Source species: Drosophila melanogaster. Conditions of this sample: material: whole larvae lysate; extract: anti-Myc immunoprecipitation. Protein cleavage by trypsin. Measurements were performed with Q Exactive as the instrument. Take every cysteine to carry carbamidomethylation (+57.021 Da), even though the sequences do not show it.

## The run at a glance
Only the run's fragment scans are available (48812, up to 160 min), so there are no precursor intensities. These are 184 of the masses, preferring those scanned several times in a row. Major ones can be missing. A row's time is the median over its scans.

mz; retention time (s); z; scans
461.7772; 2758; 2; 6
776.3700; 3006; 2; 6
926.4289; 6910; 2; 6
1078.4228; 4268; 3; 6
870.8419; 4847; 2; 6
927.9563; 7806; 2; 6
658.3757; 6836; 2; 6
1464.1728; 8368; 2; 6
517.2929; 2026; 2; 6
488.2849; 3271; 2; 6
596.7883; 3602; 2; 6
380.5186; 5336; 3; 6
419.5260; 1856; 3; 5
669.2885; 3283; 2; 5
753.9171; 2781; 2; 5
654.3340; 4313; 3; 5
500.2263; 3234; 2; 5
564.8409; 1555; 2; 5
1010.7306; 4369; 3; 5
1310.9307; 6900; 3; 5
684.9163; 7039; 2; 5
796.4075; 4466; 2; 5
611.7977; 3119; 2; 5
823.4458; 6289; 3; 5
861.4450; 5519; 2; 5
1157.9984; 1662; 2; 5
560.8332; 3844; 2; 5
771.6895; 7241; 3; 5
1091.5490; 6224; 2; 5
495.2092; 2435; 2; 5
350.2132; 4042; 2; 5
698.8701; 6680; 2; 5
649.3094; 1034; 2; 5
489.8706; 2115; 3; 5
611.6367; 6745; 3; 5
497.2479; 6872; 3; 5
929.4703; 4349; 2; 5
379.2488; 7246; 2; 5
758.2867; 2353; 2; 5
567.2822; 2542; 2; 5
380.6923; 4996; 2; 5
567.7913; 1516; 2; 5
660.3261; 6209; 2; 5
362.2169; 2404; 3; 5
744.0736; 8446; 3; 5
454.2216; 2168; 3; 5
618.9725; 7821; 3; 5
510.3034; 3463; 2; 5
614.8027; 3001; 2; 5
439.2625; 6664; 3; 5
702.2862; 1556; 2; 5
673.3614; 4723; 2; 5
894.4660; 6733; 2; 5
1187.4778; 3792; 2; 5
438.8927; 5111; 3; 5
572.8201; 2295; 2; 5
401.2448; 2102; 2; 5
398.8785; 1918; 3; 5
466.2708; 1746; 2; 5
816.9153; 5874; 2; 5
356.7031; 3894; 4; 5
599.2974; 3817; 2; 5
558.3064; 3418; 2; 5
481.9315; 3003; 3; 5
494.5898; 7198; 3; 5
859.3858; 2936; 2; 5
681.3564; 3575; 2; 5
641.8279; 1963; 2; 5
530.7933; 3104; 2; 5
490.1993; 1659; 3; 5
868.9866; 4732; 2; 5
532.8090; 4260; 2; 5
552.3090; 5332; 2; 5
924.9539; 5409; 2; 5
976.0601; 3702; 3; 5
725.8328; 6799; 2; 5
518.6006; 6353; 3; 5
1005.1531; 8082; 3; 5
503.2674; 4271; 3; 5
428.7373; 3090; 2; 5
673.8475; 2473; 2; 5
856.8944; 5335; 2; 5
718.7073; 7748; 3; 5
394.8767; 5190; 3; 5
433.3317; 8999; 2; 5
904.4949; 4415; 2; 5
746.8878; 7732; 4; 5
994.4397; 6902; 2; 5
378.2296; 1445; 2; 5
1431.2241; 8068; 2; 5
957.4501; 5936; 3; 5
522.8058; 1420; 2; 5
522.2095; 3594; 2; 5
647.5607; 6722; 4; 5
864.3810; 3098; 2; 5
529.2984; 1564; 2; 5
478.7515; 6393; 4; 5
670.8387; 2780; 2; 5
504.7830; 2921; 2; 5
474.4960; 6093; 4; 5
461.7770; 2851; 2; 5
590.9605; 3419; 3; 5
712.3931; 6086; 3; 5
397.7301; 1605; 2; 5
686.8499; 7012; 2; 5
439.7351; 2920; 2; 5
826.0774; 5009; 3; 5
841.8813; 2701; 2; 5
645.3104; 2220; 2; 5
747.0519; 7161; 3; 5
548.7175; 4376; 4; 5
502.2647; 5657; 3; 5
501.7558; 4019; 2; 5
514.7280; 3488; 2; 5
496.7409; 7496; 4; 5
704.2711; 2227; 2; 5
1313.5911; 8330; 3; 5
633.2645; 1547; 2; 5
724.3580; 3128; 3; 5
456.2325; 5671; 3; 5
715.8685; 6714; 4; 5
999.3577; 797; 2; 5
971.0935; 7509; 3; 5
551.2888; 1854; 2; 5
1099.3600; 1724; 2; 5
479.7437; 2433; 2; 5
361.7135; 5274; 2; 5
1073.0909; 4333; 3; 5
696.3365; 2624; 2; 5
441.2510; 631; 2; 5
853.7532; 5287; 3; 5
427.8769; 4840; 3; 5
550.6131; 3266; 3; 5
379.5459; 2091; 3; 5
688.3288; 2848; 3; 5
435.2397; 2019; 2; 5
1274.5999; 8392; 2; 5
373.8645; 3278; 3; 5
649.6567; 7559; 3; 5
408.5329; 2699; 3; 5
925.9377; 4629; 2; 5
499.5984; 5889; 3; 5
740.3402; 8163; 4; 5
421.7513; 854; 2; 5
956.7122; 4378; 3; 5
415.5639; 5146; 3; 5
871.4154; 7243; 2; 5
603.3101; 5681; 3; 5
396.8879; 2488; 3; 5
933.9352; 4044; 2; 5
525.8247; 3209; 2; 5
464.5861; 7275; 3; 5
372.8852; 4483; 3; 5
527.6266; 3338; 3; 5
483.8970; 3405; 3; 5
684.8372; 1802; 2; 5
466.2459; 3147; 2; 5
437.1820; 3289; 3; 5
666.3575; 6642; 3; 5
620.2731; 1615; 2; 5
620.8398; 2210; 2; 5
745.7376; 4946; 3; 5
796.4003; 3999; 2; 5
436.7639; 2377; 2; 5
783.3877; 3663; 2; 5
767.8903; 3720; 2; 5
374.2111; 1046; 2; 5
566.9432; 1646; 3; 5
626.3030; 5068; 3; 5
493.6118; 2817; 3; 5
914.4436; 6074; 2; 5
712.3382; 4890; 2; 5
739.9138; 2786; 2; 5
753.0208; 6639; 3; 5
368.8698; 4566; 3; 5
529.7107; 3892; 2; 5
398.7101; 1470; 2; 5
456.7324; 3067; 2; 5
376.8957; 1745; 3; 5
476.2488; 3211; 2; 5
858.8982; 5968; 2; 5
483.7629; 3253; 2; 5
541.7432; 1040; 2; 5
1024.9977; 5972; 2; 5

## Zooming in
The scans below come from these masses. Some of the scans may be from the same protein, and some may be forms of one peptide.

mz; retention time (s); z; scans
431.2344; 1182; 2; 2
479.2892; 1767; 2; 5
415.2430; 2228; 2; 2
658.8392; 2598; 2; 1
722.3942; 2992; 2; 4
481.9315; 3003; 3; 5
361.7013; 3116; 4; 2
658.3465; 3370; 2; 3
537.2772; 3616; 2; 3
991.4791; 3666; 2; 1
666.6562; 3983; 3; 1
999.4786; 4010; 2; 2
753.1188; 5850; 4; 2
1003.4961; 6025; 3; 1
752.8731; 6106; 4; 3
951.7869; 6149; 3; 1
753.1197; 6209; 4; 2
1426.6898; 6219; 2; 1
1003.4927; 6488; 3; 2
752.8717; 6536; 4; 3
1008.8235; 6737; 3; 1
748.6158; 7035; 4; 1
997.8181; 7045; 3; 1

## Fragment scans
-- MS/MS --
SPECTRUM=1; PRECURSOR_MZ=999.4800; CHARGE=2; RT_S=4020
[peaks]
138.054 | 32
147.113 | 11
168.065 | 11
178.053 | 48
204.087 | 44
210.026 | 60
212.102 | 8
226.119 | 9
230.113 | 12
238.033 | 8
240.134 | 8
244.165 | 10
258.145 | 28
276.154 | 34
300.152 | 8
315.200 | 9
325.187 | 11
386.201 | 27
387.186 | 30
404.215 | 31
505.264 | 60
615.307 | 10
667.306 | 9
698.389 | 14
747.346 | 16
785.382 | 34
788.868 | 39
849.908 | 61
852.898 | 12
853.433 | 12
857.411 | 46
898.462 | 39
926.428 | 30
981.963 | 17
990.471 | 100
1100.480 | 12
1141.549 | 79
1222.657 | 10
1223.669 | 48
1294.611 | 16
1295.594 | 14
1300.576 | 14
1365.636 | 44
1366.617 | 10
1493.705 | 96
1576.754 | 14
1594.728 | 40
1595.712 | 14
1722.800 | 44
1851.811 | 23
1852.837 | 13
Peptide call: LADELRAEQDH(ox)AQTQEK
Confidence in the match: good
From: Myosin heavy chain, muscle (Mhc, P05661)
Peak annotations:
990.471  parent-H2O(2+)
1493.705  b13
1141.549  b10
849.908  y14(2+)
505.264  y4
857.411  y7
1365.636  b12
1722.800  b15
1594.728  b14
898.462  b8
788.868  b14-H2O(2+)
276.154  y2
785.382  y13(2+)
404.215  y3
387.186  y3-NH3
926.428  b16(2+)
258.145  y2-H2O
386.201  y3-H2O
1851.811  b16
1294.611  b11
747.346  b13(2+)
698.389  b6
1300.576  y11
1576.754  b14-H2O
852.898  b15-H2O(2+)
230.113  QT internal
1100.480  y9
147.113  y1
615.307  y5-H2O
212.102  QT-H2O internal
300.152  b3

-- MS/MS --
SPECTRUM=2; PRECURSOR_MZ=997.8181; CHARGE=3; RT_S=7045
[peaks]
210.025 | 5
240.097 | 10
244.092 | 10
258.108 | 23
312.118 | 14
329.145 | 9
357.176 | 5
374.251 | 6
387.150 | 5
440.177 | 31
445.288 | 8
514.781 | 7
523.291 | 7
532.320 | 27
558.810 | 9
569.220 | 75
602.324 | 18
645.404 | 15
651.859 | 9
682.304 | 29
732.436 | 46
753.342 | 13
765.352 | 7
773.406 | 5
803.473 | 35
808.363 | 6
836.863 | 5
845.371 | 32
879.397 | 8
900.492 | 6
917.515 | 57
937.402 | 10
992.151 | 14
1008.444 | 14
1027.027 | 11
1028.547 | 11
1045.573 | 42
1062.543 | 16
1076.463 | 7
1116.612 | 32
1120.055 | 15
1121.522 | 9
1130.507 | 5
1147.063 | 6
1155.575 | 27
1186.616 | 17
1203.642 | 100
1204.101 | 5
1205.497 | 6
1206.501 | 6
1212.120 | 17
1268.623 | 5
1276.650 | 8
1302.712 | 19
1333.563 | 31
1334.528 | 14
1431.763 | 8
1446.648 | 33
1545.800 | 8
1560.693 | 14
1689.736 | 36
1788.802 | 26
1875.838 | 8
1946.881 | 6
Peptide call: (pyro)-QAEQELADAHEQLNEVSAQNASISAAKR
Confidence in the match: firm
From: Myosin heavy chain, muscle (Mhc, P05661)
Peak annotations:
1203.642  y12
569.220  b5
917.515  y9
732.436  y7
1045.573  y10
1689.736  b15
803.473  y8
1446.648  b13
1116.612  y11
845.371  b15(2+)
1333.563  b12
440.177  b4
682.304  b6
532.320  y5
1155.575  y22(2+)
1788.802  b16
258.108  EQ internal
1302.712  y13
602.324  y12(2+)
1212.120  y23(2+)
1186.616  y12-NH3
1062.543  y20(2+)
645.404  y6
1120.055  y21(2+)
312.118  b3
992.151  parent-NH3(3+)
1560.693  b14
753.342  b7
1028.547  y10-NH3
1027.027  y19(2+)
244.092  NE internal
240.097  EQ-H2O internal
329.145  AEQ internal
558.810  y11(2+)
651.859  y13(2+)
1545.800  y15
1431.763  y14
1276.650  y24(2+)
445.288  y4
1875.838  b17
523.291  y10(2+)
1076.463  b10
514.781  y10-NH3(2+)
900.492  y9-NH3
1946.881  b18
374.251  y3
1147.063  y22-NH3(2+)
1206.501  b11 13C
1205.497  b11
357.176  LNE internal
1130.507  b21(2+)
387.150  EQE internal
773.406  y15(2+)
836.863  b15-NH3(2+)

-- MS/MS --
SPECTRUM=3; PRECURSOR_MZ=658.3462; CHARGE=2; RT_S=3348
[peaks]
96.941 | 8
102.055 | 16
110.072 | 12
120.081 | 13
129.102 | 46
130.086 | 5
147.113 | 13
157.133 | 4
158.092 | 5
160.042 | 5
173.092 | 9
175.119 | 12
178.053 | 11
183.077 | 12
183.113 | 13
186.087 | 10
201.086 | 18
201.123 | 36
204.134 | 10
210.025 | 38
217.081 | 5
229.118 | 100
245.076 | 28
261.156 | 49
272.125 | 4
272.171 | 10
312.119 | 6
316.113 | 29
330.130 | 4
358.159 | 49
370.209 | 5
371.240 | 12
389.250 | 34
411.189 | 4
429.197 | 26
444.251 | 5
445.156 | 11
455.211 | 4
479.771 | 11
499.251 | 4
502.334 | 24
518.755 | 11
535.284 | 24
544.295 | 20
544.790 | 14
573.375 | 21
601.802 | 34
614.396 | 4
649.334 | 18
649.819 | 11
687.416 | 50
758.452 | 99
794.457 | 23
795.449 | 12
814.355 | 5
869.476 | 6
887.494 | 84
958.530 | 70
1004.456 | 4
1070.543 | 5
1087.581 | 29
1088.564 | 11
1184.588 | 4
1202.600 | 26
Peptide call: LDEAEANALKGGK
Confidence in the match: firm
From: Myosin heavy chain, muscle (Mhc, P05661)
Peak annotations:
229.118  b2
758.452  y8
887.494  y9
958.530  y10
687.416  y7
261.156  y3
358.159  b3
129.102  y1-H2O
201.123  a2
389.250  y4
601.802  y12(2+)
1087.581  y11
316.113  DEA internal
245.076  DE internal
1202.600  y12
429.197  b4
535.284  y11-H2O(2+)
502.334  y5
573.375  y6
544.295  y11(2+)
201.086  EA internal
649.334  parent-H2O(2+)
102.055  E immonium
147.113  y1
183.077  EA-H2O internal
371.240  y4-H2O
479.771  y10(2+)
445.156  DEAE internal
186.087  AN internal
204.134  y2
173.092  EA-CO internal
312.119  EAE-H2O internal
869.476  y9-H2O
370.209  ANAL internal
814.355  b8
130.086  y1-NH3
444.251  y9(2+)
1070.543  y11-NH3
217.081  DE-CO internal
158.092  AN-CO internal
330.130  EAE internal
272.125  AEA internal
411.189  b4-H2O
1184.588  y12-H2O

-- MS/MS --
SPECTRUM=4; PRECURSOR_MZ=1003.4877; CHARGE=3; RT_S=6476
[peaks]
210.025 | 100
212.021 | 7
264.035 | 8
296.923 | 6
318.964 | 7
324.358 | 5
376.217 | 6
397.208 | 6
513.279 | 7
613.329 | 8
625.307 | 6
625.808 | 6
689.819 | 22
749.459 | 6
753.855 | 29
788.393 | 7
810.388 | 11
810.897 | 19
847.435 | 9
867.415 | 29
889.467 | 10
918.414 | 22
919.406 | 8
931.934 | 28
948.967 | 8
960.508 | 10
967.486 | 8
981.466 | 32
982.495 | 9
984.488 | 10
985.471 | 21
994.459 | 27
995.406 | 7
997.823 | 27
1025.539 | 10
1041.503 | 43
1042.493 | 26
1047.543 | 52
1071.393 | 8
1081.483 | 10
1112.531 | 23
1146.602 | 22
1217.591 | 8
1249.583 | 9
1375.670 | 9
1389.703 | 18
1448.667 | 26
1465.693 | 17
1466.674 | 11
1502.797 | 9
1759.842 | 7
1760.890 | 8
Peptide call: RQAEQELADAHEQLNEVSAQNASISAAK
Confidence in the match: good
From: Myosin heavy chain, muscle (Mhc, P05661)
Peak annotations:
1047.543  y11
1041.503  b9
981.466  b17(2+)
867.415  b15(2+)
753.855  b13(2+)
931.934  b16(2+)
997.823  parent-NH3(3+)
1112.531  b10
1146.602  y12
689.819  b12(2+)
1389.703  y14
810.388  b14(2+)
889.467  y9
960.508  y10
984.488  y19(2+)
1249.583  b11
1502.797  y15
948.967  y18(2+)
376.217  y4
625.808  b11(2+) 13C
625.307  b11(2+)

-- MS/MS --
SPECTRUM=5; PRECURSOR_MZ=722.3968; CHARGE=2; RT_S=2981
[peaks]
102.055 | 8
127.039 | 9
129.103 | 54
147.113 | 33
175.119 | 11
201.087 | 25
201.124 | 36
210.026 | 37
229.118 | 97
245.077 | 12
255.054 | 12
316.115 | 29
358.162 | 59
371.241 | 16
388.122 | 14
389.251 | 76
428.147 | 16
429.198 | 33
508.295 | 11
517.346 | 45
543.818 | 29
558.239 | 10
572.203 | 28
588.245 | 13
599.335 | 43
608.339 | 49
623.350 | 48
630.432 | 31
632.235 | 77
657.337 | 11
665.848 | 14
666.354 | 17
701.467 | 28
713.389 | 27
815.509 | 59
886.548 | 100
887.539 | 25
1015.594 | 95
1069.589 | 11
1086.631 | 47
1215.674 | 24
Relative to scan 3, the neutral mass is about 128.10 Da heavier. Shared peaks include that scan's b2, b3, b4 and y1. Moved by the same mass: scan 3's y3 to 389.251 (y4 here), y4 to 517.346 (y5 here), y5 to 630.432 (y6 here), y6 to 701.467 (y7 here), y7 to 815.509 (y8 here).
Peptide call: LDEAEANALKGGKK
Confidence in the match: firm
From: Myosin heavy chain, muscle (Mhc, P05661)
Peak annotations:
886.548  y9
229.118  b2
1015.594  y10
389.251  y4
815.509  y8
358.162  b3
129.103  y1-H2O
608.339  y12(2+)
1086.631  y11
517.346  y5
599.335  y12-H2O(2+)
201.124  a2
147.113  y1
429.198  b4
630.432  y6
316.115  DEA internal
543.818  y11(2+)
701.467  y7
713.389  parent-H2O(2+)
201.087  EA internal
1215.674  y12
666.354  y13(2+) 13C
371.241  y4-H2O
665.848  y13(2+)
245.077  DE internal
508.295  y10(2+)
657.337  y13-NH3(2+)
1069.589  y11-NH3
558.239  b5
102.055  E immonium

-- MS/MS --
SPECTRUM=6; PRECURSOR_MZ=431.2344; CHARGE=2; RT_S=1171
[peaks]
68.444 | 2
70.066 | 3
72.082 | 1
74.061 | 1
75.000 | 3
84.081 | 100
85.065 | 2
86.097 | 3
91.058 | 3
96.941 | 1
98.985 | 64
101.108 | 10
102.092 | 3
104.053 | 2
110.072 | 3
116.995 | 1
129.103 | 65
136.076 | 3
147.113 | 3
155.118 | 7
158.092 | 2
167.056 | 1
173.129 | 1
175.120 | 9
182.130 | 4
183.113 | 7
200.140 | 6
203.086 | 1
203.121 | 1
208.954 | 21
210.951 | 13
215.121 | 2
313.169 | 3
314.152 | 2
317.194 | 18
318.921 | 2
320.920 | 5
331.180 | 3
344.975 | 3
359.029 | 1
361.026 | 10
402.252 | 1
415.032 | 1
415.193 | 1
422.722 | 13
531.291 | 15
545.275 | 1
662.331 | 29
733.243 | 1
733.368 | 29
Peptide call: KAMVDAAR
Confidence in the match: firm
From: Myosin heavy chain, muscle (Mhc, P05661)
Peak annotations:
84.081  K-NH3 immonium
733.368  y7
662.331  y6
317.194  y3
531.291  y5
422.722  parent-NH3(2+)
101.108  a1
175.120  y1
183.113  b2-NH3
200.140  b2
182.130  b2-H2O
313.169  b3-H2O
331.180  b3
104.053  M immonium
314.152  b3-NH3
158.092  y1-NH3
545.275  b5
72.082  V immonium
415.193  y4-NH3

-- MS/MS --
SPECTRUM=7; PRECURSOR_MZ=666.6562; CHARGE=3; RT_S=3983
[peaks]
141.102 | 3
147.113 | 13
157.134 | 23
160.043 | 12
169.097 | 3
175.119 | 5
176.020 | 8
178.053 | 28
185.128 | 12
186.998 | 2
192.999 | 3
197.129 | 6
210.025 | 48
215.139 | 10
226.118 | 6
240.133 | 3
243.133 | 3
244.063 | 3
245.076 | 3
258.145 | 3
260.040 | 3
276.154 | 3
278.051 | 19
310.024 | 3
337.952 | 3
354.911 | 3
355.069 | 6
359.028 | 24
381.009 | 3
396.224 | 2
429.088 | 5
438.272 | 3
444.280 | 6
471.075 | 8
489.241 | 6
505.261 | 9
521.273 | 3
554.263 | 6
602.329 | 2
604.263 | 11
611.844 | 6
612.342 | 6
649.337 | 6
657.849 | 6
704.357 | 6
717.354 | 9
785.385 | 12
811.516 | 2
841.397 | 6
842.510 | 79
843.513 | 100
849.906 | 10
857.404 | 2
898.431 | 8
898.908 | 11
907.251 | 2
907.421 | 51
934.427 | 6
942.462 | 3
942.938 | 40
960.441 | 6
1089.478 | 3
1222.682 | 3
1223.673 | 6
Same neutral mass as scan 1, at another charge. The peaks in common include scan 1's y1, y2, y4, y7, y13(2+) and y14(2+).
Peptide call: LADELRAEQDH(ox)AQTQEK
Confidence in the match: good
From: Myosin heavy chain, muscle (Mhc, P05661)
Peak annotations:
907.421  y15(2+)
942.938  y16(2+)
157.134  a2
147.113  y1
785.385  y13(2+)
185.128  b2
898.908  y15-NH3(2+)
849.906  y14(2+)
505.261  y4
704.357  y6
934.427  y16-NH3(2+)
841.397  y14-NH3(2+)
258.145  y2-H2O
276.154  y2
857.404  y7

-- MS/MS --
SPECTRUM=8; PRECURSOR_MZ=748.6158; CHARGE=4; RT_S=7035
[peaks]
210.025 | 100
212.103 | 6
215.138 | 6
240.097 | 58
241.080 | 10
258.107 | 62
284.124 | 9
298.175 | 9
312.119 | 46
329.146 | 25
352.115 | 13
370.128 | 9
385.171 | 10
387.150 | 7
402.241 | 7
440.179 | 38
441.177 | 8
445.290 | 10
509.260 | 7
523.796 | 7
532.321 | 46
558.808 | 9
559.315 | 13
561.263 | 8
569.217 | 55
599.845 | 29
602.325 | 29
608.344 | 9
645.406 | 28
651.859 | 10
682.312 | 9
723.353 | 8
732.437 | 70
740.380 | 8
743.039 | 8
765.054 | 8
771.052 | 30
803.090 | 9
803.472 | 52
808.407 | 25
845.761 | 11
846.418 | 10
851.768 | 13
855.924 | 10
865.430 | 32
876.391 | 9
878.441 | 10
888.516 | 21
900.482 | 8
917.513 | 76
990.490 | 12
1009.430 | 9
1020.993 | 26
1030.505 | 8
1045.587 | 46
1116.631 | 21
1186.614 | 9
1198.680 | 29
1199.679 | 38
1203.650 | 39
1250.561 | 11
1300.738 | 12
Same neutral mass as scan 2, in a different charge state and at about the same time. The peaks in common include scan 2's y8, y9, y10, y11, y11(2+), y12, y12(2+) and y13(2+).
Peptide call: (pyro)-QAEQELADAHEQLNEVSAQNASISAAKR
Confidence in the match: firm
From: Myosin heavy chain, muscle (Mhc, P05661)
Peak annotations:
917.513  y9
732.437  y7
258.107  EQ internal
240.097  EQ-H2O internal
569.217  b5
803.472  y8
312.119  b3
532.321  y5
1045.587  y10
1203.650  y12
440.179  b4
602.325  y12(2+)
645.406  y6
808.407  y23(3+)
329.146  AEQ internal
1116.631  y11
651.859  y13(2+)
445.290  y4
558.808  y11(2+)
1186.614  y12-NH3
682.312  b6
284.124  a3
900.482  y9-NH3
387.150  EQE internal
402.241  y8(2+)
Looks chimeric with: VPTPNVSVVDLTVR [z=2] - b3 298.175, b6 608.344, y8 888.516, y11 1198.680

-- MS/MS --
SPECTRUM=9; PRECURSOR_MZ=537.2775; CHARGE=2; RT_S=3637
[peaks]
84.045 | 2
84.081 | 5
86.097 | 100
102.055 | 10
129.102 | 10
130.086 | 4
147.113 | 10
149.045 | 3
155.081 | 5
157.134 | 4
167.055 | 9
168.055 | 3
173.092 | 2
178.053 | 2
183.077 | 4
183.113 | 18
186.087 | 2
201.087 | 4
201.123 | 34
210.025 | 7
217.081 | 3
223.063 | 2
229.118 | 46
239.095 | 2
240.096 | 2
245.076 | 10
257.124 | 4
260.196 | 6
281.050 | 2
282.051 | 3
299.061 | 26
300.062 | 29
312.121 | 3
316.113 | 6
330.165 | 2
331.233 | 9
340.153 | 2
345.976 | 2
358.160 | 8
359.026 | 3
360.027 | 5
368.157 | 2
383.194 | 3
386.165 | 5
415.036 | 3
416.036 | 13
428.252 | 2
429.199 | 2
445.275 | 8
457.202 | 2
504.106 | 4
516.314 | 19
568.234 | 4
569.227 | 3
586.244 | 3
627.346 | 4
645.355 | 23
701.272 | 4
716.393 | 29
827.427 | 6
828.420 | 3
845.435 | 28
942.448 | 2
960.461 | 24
Relative to scan 3, this peptide measures about 242.14 Da lighter. Shared peaks include that scan's b2, b3, b4 and y1. Shifted by that mass: scan 3's y5 to 260.196 (y2 here), y6 to 331.233 (y3 here), y7 to 445.275 (y4 here), y8 to 516.314 (y5 here), y9 to 645.355 (y6 here).
Peptide call: LDEAEANALK
Confidence in the match: firm
From: Myosin heavy chain, muscle (Mhc, P05661)
Peak annotations:
86.097  L/I immonium
229.118  b2
201.123  a2
716.393  y7
845.435  y8
960.461  y9
645.355  y6
516.314  y5
129.102  y1-H2O
102.055  E immonium
245.076  DE internal
147.113  y1
331.233  y3
445.275  y4
358.160  b3
260.196  y2
316.113  DEA internal
827.427  y8-H2O
84.081  K-NH3 immonium
386.165  AEAN internal
183.077  EA-H2O internal
130.086  y1-NH3
201.087  EA internal
627.346  y6-H2O
257.124  ANA internal
217.081  DE-CO internal
340.153  b3-H2O
942.448  y9-H2O
330.165  a3
84.045  E-H2O immonium
173.092  EA-CO internal
429.199  b4
186.087  AN internal
428.252  y4-NH3

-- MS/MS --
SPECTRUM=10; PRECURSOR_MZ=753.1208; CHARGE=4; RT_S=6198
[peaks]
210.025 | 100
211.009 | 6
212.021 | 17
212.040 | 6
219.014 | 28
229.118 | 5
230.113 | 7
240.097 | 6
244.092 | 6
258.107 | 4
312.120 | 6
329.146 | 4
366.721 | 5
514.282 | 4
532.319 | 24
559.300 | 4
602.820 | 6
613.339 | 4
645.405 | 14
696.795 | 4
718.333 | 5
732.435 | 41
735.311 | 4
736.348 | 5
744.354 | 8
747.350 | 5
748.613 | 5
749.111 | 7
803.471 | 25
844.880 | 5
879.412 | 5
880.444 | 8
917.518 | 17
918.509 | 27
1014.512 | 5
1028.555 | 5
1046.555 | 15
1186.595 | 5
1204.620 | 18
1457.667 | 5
Compared with scan 8, this peptide measures about 18.02 Da heavier. Recurring here: that scan's y5, y6, y7 and y8.
Peptide call: QAEQELADAHEQLNEVSAQN(deam)ASISAAKR
Confidence in the match: fair
Other possibilities: QAEQELADAHEQLNEVSAQ(deam)NASISAAKR - speculative
From: Myosin heavy chain, muscle (Mhc, P05661)
Peak annotations under the best match:
732.435  y7
918.509  y9
803.471  y8
532.319  y5
1204.620  y12
1046.555  y10
645.405  y6
230.113  SAA internal
244.092  NE internal
240.097  EQ-H2O internal
312.120  b3-NH3
602.820  y12(2+)
229.118  EV internal
748.613  parent-H2O(4+)
366.721  y7(2+)
844.880  b15-H2O(2+)
1028.555  y10-H2O
559.300  y11(2+)
329.146  b3
258.107  EQ internal

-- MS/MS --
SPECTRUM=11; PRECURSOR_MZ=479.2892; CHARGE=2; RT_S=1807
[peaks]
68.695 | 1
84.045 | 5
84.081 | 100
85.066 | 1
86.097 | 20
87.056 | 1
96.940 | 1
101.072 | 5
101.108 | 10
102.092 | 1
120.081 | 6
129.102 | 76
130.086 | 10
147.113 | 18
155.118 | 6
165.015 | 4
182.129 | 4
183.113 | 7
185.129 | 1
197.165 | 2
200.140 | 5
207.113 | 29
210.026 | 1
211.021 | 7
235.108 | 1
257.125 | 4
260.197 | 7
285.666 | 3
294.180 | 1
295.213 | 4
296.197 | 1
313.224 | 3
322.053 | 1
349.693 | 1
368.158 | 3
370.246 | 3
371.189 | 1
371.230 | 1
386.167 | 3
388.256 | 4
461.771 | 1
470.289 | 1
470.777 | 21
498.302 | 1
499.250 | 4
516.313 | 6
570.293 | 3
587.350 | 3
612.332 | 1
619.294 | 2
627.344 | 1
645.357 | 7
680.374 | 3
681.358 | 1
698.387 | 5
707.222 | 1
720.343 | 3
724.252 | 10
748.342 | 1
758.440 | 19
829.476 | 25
Peptide call: KALEQQIK
Confidence in the match: firm
From: Myosin heavy chain, muscle (Mhc, P05661)
Peak annotations:
84.081  K-NH3 immonium
129.102  y1-H2O
829.476  y7
470.777  parent-NH3(2+)
86.097  L/I immonium
758.440  y6
147.113  y1
130.086  y1-NH3
101.108  a1
645.357  y5
260.197  y2
183.113  b2-NH3
516.313  y4
200.140  b2
698.387  b6
84.045  E-H2O immonium
101.072  Q immonium
499.250  LEQQ internal
295.213  b3-H2O
182.129  b2-H2O
388.256  y3
285.666  b5(2+)
386.167  EQQ internal
370.246  y3-H2O
368.158  EQQ-H2O internal
680.374  b6-H2O
313.224  b3
371.230  y3-NH3
681.358  b6-NH3
498.302  y4-H2O
371.189  LEQ internal
349.693  b6(2+)
296.197  b3-NH3
470.289  parent-H2O(2+)
627.344  y5-H2O

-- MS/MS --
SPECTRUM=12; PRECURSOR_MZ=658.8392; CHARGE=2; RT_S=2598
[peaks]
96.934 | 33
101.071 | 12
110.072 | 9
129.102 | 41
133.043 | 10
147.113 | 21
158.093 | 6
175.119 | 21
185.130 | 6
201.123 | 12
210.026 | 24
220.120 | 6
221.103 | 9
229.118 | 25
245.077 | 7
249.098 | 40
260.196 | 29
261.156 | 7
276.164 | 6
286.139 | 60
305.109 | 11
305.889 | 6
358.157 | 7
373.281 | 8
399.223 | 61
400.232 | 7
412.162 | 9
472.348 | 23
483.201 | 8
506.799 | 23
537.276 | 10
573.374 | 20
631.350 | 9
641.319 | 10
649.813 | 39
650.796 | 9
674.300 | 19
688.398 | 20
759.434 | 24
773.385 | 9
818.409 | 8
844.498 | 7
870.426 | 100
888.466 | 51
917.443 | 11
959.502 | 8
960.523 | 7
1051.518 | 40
Relative to scan 3, this peptide measures about 0.99 Da heavier. Shared peaks include scan 3's b2, b3, y1, y3 and y6. Moved by the same mass: scan 3's y7 to 688.398, y8 to 759.434.
Peptide call: LDEAEAN(deam)ALKGGK
Confidence in the match: firm
From: Myosin heavy chain, muscle (Mhc, P05661)
Peak annotations:
129.102  y1-H2O
229.118  b2
759.434  y8
147.113  y1
688.398  y7
573.374  y6
201.123  a2
261.156  y3
358.157  b3

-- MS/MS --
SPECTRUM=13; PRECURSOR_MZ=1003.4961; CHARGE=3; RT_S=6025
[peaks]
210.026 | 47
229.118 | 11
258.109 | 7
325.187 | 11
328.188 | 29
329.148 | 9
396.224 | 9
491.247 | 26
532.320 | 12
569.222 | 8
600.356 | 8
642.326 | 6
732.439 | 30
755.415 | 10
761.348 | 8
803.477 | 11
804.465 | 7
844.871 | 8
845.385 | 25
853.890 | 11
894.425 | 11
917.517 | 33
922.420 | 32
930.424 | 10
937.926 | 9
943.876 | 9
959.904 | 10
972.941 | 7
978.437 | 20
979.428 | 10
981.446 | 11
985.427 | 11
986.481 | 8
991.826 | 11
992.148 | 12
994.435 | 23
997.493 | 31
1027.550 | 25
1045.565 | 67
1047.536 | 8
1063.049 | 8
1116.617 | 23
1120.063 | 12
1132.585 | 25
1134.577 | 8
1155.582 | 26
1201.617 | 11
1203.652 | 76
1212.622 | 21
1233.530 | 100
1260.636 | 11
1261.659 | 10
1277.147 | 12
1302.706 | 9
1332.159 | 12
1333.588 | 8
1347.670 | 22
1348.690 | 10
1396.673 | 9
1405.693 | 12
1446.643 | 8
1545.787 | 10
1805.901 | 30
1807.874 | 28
Against scan 8, this peptide measures about 17.03 Da heavier. The peaks in common include scan 8's y5, y7, y8, y9, y10, y11 and y12. Shifted by that mass: that scan's b3 to 329.148.
Peptide call: QAEQELADAHEQLNEVSAQNASISAAKR
Confidence in the match: good
From: Myosin heavy chain, muscle (Mhc, P05661)
Peak annotations:
1203.652  y12
1045.565  y10
917.517  y9
997.493  parent-H2O(3+)
732.439  y7
1155.582  y22(2+)
845.385  b15-NH3(2+)
1116.617  y11
532.320  y5
1120.063  y21(2+)
1332.159  y25-NH3(2+)
803.477  y8
894.425  b16-H2O(2+)
229.118  EV internal
853.890  b15(2+)
1545.787  y15
329.148  b3
1396.673  y26-NH3(2+)
937.926  b17-H2O(2+)
1302.706  y13
1333.588  b12-NH3
1446.643  b13-NH3
844.871  b15-H2O(2+)
569.222  b5-NH3
258.109  EQ internal

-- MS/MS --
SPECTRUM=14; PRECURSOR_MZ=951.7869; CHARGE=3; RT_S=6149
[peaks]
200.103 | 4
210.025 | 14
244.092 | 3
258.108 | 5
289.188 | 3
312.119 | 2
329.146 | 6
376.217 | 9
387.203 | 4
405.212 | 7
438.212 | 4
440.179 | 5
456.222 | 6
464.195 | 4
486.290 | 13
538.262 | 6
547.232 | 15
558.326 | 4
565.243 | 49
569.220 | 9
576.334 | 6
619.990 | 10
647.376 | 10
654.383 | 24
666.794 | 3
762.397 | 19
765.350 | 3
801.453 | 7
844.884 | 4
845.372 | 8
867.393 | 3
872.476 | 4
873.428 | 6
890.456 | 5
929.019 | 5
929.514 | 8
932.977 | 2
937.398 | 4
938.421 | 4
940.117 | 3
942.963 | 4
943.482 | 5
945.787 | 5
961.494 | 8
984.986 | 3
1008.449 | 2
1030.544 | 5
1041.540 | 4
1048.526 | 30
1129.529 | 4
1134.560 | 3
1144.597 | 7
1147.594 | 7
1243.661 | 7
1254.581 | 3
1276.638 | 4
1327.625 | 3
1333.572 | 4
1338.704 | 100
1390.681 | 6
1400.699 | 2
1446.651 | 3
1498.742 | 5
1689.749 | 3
Compared with scan 13, this peptide measures about 155.13 Da lighter. The peaks in common include that scan's b3. Shifted by that mass: scan 13's y9 to 762.397 (y8 here), y10 to 890.456 (y9 here), y11 to 961.494 (y10 here), y12 to 1048.526 (y11 here), y13 to 1147.594 (y12 here).
Peptide call: QAEQELADAHEQLNEVSAQN(deam)ASISAAK
Confidence in the match: firm
From: Myosin heavy chain, muscle (Mhc, P05661)
Peak annotations:
1048.526  y11
762.397  y8
647.376  y7
569.220  b5-NH3
376.217  y4
845.372  b15-NH3(2+)
961.494  y10
1147.594  y12
576.334  y6
329.146  b3
1390.681  y14
873.428  y9-NH3
943.482  y10-H2O
258.108  ADA internal
890.456  y9
440.179  b4-NH3
945.787  parent-H2O(3+)
200.103  b2
558.326  y6-H2O
1333.572  b12-NH3
1276.638  y13
844.884  b15-H2O(2+)
938.421  b9-H2O
1327.625  y25(2+)
1446.651  b13-NH3
1689.749  b15-NH3
867.393  b8-H2O
666.794  b12-H2O(2+)
1134.560  y22(2+)
984.986  y19(2+)
1254.581  y24-NH3(2+)
289.188  y3
312.119  b3-NH3

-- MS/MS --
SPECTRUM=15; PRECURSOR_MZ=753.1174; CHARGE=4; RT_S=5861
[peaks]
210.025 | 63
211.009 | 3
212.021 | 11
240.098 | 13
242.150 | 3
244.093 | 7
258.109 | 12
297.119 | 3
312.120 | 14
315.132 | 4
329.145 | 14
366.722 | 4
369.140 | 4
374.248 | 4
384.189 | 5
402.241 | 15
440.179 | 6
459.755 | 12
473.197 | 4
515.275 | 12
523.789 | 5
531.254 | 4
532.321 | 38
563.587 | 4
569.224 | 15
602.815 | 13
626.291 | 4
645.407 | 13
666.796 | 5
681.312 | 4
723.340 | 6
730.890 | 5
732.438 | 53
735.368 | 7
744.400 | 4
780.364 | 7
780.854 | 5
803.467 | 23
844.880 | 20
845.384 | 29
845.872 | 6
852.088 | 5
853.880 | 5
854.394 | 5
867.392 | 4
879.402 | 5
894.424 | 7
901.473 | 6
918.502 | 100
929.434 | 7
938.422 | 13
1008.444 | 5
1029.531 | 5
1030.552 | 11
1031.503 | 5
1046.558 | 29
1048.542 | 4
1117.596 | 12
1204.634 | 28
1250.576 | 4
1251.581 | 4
Compared with scan 13, this peptide measures about 0.97 Da heavier. Shared peaks include that scan's b3, b15(2+), y5, y7 and y8. Moved by the same mass: scan 13's y9 to 918.502, y10 to 1046.558, y11 to 1117.596, y12 to 1204.634.
Peptide call: QAEQELADAHEQLNEVSAQN(deam)ASISAAKR
Confidence in the match: good
From: Myosin heavy chain, muscle (Mhc, P05661)
Peak annotations:
918.502  y9
732.438  y7
532.321  y5
845.384  b15-H2O(2+) 13C
1046.558  y10
1204.634  y12
803.467  y8
844.880  b15-H2O(2+)
402.241  y8(2+)
569.224  b5-NH3
312.120  b3-NH3
329.145  b3
240.098  EQ-H2O internal
938.422  b9-H2O
602.815  y12(2+)
645.407  y6
459.755  y9(2+)
1117.596  y11
515.275  y10-NH3(2+)
258.109  EQ internal
244.093  NE internal
894.424  b16-H2O(2+)
780.364  b14-H2O(2+)
440.179  b4-NH3
723.340  b13-H2O(2+)
901.473  y9-NH3
523.789  y10(2+)
780.854  b14-NH3(2+)
1029.531  y10-NH3
666.796  b12-H2O(2+)
853.880  b15(2+)
374.248  y3
867.392  b8-H2O
681.312  b6-H2O
315.132  AQN(deam) internal
366.722  y7(2+)
242.150  QL internal

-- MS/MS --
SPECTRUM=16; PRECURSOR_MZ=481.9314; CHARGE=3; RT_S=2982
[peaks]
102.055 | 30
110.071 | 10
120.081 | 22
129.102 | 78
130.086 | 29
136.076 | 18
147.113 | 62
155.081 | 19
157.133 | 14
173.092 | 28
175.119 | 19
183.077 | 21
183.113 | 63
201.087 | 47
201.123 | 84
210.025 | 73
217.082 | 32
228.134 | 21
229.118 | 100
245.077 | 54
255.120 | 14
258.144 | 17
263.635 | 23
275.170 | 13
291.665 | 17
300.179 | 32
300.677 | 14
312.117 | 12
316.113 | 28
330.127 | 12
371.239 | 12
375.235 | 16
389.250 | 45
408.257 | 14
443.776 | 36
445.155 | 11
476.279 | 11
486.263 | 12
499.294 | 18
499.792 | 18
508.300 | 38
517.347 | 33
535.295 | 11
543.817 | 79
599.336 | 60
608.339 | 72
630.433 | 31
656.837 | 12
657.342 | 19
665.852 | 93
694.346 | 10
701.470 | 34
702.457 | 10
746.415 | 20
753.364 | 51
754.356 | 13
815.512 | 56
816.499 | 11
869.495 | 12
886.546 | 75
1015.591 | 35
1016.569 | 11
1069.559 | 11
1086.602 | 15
The same neutral mass as scan 5, at another charge and at about the same time. Recurring here: scan 5's y7, y8, y9, y10, y10(2+), y11(2+), y12(2+) and y13(2+).
Peptide call: LDEAEANALKGGKK
Confidence in the match: firm
From: Myosin heavy chain, muscle (Mhc, P05661)
Peak annotations:
229.118  b2
665.852  y13(2+)
201.123  a2
543.817  y11(2+)
129.102  y1-H2O
886.546  y9
608.339  y12(2+)
147.113  y1
599.336  y12-H2O(2+)
815.512  y8
245.077  DE internal
201.087  EA internal
389.250  y4
508.300  y10(2+)
443.776  y9(2+)
1015.591  y10
701.470  y7
517.347  y5
217.082  DE-CO internal
630.433  y6
102.055  E immonium
130.086  y1-NH3
316.113  DEA internal
173.092  EA-CO internal
183.077  EA-H2O internal
657.342  y13-NH3(2+)
499.792  y10-H2O(2+) 13C
499.294  y10-H2O(2+)
408.257  y8(2+)
312.117  EAE-H2O internal
371.239  y4-H2O
330.127  EAE internal
445.155  DEAE internal

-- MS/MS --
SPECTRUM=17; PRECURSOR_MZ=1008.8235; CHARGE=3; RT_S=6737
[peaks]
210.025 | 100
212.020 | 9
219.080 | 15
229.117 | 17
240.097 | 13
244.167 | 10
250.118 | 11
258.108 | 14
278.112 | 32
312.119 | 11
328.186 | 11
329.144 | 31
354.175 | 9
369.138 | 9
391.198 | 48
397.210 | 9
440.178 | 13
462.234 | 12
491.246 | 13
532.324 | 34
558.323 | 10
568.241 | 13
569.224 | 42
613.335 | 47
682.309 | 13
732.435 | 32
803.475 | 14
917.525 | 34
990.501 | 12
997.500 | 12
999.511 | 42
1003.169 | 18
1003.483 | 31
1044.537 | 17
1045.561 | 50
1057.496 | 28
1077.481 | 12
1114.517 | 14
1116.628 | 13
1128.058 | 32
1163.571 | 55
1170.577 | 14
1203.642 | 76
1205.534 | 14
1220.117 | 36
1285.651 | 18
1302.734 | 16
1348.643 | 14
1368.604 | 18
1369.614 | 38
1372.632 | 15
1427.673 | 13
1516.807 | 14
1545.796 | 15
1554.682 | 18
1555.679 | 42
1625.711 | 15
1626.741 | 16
Peptide call: QAEQELADAH(ox)EQLNEVSAQNASISAAKR
Confidence in the match: speculative
From: Myosin heavy chain, muscle (Mhc, P05661), if the peptide is right
Peak annotations:
1203.642  y12
1163.571  y22(2+)
1045.561  y10
569.224  b5-NH3
1220.117  y23(2+)
532.324  y5
917.525  y9
732.435  y7
1128.058  y21(2+)
329.144  b3
1003.169  parent-NH3(3+)
229.117  EV internal
1302.734  y13
1545.796  y15
803.475  y8
1348.643  y25(2+)
258.108  EQ internal
440.178  b4-NH3
1116.628  y11
240.097  EQ-H2O internal
682.309  b6-NH3
568.241  b5-H2O
312.119  b3-NH3

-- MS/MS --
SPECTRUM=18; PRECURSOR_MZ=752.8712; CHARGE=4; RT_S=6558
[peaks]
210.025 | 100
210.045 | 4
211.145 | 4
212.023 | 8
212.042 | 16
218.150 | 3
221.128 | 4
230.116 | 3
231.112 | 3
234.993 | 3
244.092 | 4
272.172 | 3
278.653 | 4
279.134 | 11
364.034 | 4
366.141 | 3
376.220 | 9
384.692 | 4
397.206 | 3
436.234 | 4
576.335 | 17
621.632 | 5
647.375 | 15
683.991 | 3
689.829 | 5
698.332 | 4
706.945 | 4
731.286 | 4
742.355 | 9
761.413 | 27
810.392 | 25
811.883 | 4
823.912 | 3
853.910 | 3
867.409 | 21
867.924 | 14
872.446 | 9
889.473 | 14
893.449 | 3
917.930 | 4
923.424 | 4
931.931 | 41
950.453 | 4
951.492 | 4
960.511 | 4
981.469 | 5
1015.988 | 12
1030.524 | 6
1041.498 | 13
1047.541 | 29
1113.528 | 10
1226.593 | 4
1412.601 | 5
Same neutral mass as scan 4, in a different charge state. The peaks in common include that scan's b14(2+), b15(2+), b16(2+), b17(2+), y4, y9, y10 and y11.
Peptide call: RQAEQELADAHEQLNEVSAQNASISAAK
Confidence in the match: firm
From: Myosin heavy chain, muscle (Mhc, P05661)
Peak annotations:
931.931  b16(2+)
1047.541  y11
761.413  y8
810.392  b14(2+)
867.409  b15(2+)
576.335  y6
647.375  y7
889.473  y9
1041.498  b9
1015.988  b18-H2O(2+)
872.446  y9-NH3
376.220  y4
742.355  b6
1030.524  y11-NH3
621.632  b16(3+)
981.469  b17(2+)
689.829  b12(2+)
960.511  y10
923.424  b16-NH3(2+)
244.092  NE internal
436.234  y9-H2O(2+)
230.116  SAA internal
218.150  y2

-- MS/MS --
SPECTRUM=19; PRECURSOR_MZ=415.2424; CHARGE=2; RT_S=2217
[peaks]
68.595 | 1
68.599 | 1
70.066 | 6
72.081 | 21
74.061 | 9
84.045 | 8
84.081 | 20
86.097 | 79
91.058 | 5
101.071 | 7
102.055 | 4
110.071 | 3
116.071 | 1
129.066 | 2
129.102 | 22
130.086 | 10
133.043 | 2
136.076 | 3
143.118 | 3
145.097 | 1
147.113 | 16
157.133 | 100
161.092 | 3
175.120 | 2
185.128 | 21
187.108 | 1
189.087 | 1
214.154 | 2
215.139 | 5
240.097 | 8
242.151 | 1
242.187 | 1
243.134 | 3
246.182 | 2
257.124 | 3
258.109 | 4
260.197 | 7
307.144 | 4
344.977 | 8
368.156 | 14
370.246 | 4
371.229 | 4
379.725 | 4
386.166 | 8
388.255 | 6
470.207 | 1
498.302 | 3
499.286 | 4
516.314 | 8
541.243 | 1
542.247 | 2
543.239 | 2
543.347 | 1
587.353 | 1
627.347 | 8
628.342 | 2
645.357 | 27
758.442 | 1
Compared with scan 11, the neutral mass is about 128.09 Da lighter. Recurring here: that scan's y1, y2, y3, y4, y5 and y6. Shifted by that mass: that scan's b3 to 185.128 (b2 here).
Peptide call: ALEQQIK
Confidence in the match: firm
From: Myosin heavy chain, muscle (Mhc, P05661)
Peak annotations:
157.133  a2
86.097  L/I immonium
645.357  y5
129.102  y1-H2O
185.128  b2
84.081  K-NH3 immonium
147.113  y1
368.156  EQQ-H2O internal
130.086  y1-NH3
627.347  y5-H2O
240.097  EQ-H2O internal
386.166  EQQ internal
516.314  y4
84.045  E-H2O immonium
101.071  Q immonium
260.197  y2
388.255  y3
215.139  LE-CO internal
371.229  y3-NH3
499.286  y4-NH3
258.109  EQ internal
102.055  E immonium
379.725  y6(2+)
370.246  y3-H2O
243.134  LE internal
257.124  QQ internal
498.302  y4-H2O
214.154  QI-CO internal
242.187  y2-H2O
242.151  QI internal
758.442  y6

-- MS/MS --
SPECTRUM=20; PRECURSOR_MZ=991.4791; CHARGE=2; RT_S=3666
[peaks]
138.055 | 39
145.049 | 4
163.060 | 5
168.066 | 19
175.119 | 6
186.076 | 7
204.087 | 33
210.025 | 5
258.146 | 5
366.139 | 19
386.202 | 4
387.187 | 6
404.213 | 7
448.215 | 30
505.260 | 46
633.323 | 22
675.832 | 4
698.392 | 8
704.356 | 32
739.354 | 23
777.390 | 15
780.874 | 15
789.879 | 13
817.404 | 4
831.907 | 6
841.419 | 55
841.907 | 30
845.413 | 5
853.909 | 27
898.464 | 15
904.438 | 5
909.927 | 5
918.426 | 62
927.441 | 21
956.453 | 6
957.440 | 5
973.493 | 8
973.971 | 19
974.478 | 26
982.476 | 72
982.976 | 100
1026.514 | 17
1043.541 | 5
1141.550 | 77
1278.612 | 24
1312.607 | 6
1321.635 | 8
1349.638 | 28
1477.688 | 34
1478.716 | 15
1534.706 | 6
Relative to scan 1, this peptide measures about 16.00 Da lighter. Recurring here: that scan's b6, b8, b10, y3 and y4. Shifted by that mass, divided by the ion's charge: scan 1's b11 to 1278.612, b12 to 1349.638, b13 to 1477.688, b13(2+) to 739.354, b16(2+) to 918.426.
Peptide call: LADELRAEQDHAQTQEK
Confidence in the match: firm
From: Myosin heavy chain, muscle (Mhc, P05661)
Peak annotations:
982.976  parent-NH3(2+)
1141.550  b10
982.476  parent-H2O(2+)
918.426  b16(2+)
841.419  y7
505.260  y4
1477.688  b13
704.356  y6
841.907  y14(2+)
1349.638  b12
853.909  b15(2+)
1278.612  b11
739.354  b13(2+)
633.323  y5
1026.514  b9
780.874  b14-H2O(2+)
898.464  b8
777.390  y13(2+)
789.879  b14(2+)
698.392  b6
404.213  y3
387.187  y3-NH3
956.453  y8
909.927  b16-NH3(2+)
258.146  y2-H2O
386.202  y3-H2O

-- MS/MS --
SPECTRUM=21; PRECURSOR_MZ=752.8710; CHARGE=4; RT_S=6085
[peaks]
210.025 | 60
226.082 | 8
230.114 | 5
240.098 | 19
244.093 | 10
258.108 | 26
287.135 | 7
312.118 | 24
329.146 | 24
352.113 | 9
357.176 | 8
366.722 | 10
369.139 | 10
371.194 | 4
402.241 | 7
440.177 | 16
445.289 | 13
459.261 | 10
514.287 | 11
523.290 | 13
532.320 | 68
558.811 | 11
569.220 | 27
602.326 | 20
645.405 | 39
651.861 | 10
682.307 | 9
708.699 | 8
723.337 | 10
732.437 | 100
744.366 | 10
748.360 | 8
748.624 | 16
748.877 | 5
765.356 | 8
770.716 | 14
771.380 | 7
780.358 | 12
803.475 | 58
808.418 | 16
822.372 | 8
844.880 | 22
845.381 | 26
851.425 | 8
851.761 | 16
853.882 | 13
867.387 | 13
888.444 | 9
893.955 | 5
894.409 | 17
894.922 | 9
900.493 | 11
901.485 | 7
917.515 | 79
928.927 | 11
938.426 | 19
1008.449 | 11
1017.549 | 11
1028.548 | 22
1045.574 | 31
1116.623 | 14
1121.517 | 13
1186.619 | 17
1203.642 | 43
The same neutral mass as scan 13, in a different charge state. Shared peaks include scan 13's b15(2+), y5, y7, y8, y9, y10, y11 and y12.
Peptide call: QAEQELADAHEQLNEVSAQNASISAAKR
Confidence in the match: firm
From: Myosin heavy chain, muscle (Mhc, P05661)
Peak annotations:
732.437  y7
917.515  y9
532.320  y5
803.475  y8
1203.642  y12
645.405  y6
1045.574  y10
569.220  b5-NH3
258.108  EQ internal
845.381  b15-H2O(2+) 13C
312.118  b3-NH3
329.146  b3
844.880  b15-H2O(2+)
1028.548  y10-NH3
602.326  y12(2+)
938.426  b9-H2O
240.098  EQ-H2O internal
894.409  b16-H2O(2+)
1186.619  y12-NH3
440.177  b4-NH3
851.761  y24(3+) 13C
748.624  parent-NH3(4+)
808.418  y23(3+)
1116.623  y11
770.716  y22(3+)
867.387  b8-H2O
445.289  y4
853.882  b15(2+)
523.290  y10(2+)
780.358  b14-H2O(2+)
900.493  y9-NH3
558.811  y11(2+)
514.287  y10-H2O(2+)
244.093  NE internal
459.261  y9(2+)
366.722  y7(2+)
723.337  b13-H2O(2+)
651.861  y13(2+)
682.307  b6-NH3
226.082  NE-H2O internal
708.699  y20(3+)
851.425  y24(3+)
357.176  LNE internal
287.135  SAQ internal
402.241  y8(2+)
748.877  parent-NH3(4+) 13C
230.114  SAA internal
371.194  QEL internal

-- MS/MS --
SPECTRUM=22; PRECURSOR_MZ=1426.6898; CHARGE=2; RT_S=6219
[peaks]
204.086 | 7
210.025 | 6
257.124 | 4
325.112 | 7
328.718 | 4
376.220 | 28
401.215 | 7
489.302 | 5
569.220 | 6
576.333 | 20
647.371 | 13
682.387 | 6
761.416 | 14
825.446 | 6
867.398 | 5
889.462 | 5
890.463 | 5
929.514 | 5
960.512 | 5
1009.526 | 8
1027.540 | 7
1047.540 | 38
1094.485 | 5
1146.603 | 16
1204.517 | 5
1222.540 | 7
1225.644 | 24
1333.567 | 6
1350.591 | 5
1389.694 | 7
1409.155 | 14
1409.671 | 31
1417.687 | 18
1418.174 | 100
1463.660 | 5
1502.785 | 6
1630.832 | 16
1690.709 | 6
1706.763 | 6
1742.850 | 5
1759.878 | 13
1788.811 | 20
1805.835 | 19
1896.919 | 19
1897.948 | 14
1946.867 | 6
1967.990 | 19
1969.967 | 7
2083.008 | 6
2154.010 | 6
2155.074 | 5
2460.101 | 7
Against scan 14, this peptide measures about 0.97 Da lighter. The peaks in common include that scan's y4, y6 and y7. Shifted by that mass: scan 14's y8 to 761.416, y9 to 889.462, y10 to 960.512, y11 to 1047.540, y12 to 1146.603.
Peptide call: QAEQELADAHEQLNEVSAQNASISAAK
Confidence in the match: firm
From: Myosin heavy chain, muscle (Mhc, P05661)
Peak annotations:
1418.174  parent-NH3(2+)
1047.540  y11
376.220  y4
1788.811  b16-NH3
576.333  y6
1967.990  y19
1805.835  b16
1896.919  y18
1417.687  parent-H2O(2+)
1146.603  y12
1630.832  y16
761.416  y8
1759.878  y17
647.371  y7
1222.540  b11
2460.101  b23-NH3
1389.694  y14
1502.785  y15
2154.010  y21
569.220  b5-NH3
2083.008  y20
1333.567  b12-NH3
1946.867  b18-NH3
1706.763  b15
1204.517  b11-H2O
1463.660  b13
1742.850  y17-NH3
1350.591  b12
890.463  y9 13C
1094.485  b20-H2O(2+)
889.462  y9
867.398  b8-H2O
960.512  y10
489.302  y5

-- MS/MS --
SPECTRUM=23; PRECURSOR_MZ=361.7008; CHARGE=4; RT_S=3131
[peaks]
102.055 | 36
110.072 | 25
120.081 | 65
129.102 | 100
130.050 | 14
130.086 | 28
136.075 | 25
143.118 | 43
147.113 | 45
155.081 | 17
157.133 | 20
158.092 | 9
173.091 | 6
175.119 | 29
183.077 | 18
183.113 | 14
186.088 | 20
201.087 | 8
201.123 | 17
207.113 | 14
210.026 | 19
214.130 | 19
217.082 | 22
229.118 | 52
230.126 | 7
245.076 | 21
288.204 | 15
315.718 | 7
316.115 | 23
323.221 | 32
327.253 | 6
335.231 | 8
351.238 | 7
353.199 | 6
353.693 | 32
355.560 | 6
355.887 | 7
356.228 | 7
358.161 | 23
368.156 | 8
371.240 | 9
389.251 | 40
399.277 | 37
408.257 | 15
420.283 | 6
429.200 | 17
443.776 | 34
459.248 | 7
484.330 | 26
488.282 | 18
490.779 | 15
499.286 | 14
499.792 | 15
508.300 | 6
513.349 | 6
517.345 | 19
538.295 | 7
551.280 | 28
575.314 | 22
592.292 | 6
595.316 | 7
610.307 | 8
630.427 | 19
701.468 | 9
The same neutral mass as scan 16, in a different charge state, but 2 min later. The peaks in common include scan 16's y1, y4, y5, y6, y7, y8(2+), y9(2+) and y10(2+).
Peptide call: LDEAEANALKGGKK
Confidence in the match: firm
From: Myosin heavy chain, muscle (Mhc, P05661)
Peak annotations:
129.102  y1-H2O
229.118  b2
147.113  y1
389.251  y4
102.055  E immonium
443.776  y9(2+)
130.086  y1-NH3
358.161  b3
316.115  DEA internal
630.427  y6
517.345  y5
429.200  b4
201.123  a2
408.257  y8(2+)
701.468  y7
371.240  y4-H2O
351.238  y7(2+)
315.718  y6(2+)
356.228  LKGG internal
508.300  y10(2+)

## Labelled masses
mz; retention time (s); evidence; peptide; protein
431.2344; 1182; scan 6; KAMVDAAR; Mhc
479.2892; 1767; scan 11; KALEQQIK; Mhc
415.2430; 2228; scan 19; ALEQQIK; Mhc
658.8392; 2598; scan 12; LDEAEAN(deam)ALKGGK; Mhc
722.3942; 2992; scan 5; LDEAEANALKGGKK; Mhc
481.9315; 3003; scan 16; LDEAEANALKGGKK; Mhc
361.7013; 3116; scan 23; LDEAEANALKGGKK; Mhc
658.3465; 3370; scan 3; LDEAEANALKGGK; Mhc
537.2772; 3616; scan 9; LDEAEANALK; Mhc
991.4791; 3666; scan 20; LADELRAEQDHAQTQEK; Mhc
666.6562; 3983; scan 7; LADELRAEQDH(ox)AQTQEK; Mhc
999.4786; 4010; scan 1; LADELRAEQDH(ox)AQTQEK; Mhc
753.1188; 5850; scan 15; QAEQELADAHEQLNEVSAQN(deam)ASISAAKR; Mhc
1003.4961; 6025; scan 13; QAEQELADAHEQLNEVSAQNASISAAKR; Mhc
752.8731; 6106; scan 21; QAEQELADAHEQLNEVSAQNASISAAKR; Mhc
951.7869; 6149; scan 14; QAEQELADAHEQLNEVSAQN(deam)ASISAAK; Mhc
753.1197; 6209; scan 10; QAEQELADAHEQLNEVSAQN(deam)ASISAAKR (site uncertain); Mhc
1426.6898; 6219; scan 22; QAEQELADAHEQLNEVSAQNASISAAK; Mhc
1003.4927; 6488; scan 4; RQAEQELADAHEQLNEVSAQNASISAAK; Mhc
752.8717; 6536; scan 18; RQAEQELADAHEQLNEVSAQNASISAAK; Mhc
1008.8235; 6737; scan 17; QAEQELADAH(ox)EQLNEVSAQNASISAAKR (only a guess); Mhc, if the peptide is right
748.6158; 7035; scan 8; (pyro)-QAEQELADAHEQLNEVSAQNASISAAKR; Mhc
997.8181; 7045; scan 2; (pyro)-QAEQELADAHEQLNEVSAQNASISAAKR; Mhc

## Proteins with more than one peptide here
- Scans 1, 2, 3, 4, 5, 6, 7, 8, 9, 10, 11, 12, 13, 14, 15, 16, 18, 19, 20, 21, 22 and 23: 10 peptides of Myosin heavy chain, muscle (Mhc, P05661). These scans cover residues 1699-1727, 1756-1780, 1783-1790 and 1796-1809 of its 1962 residues. Scan 17 may belong here too.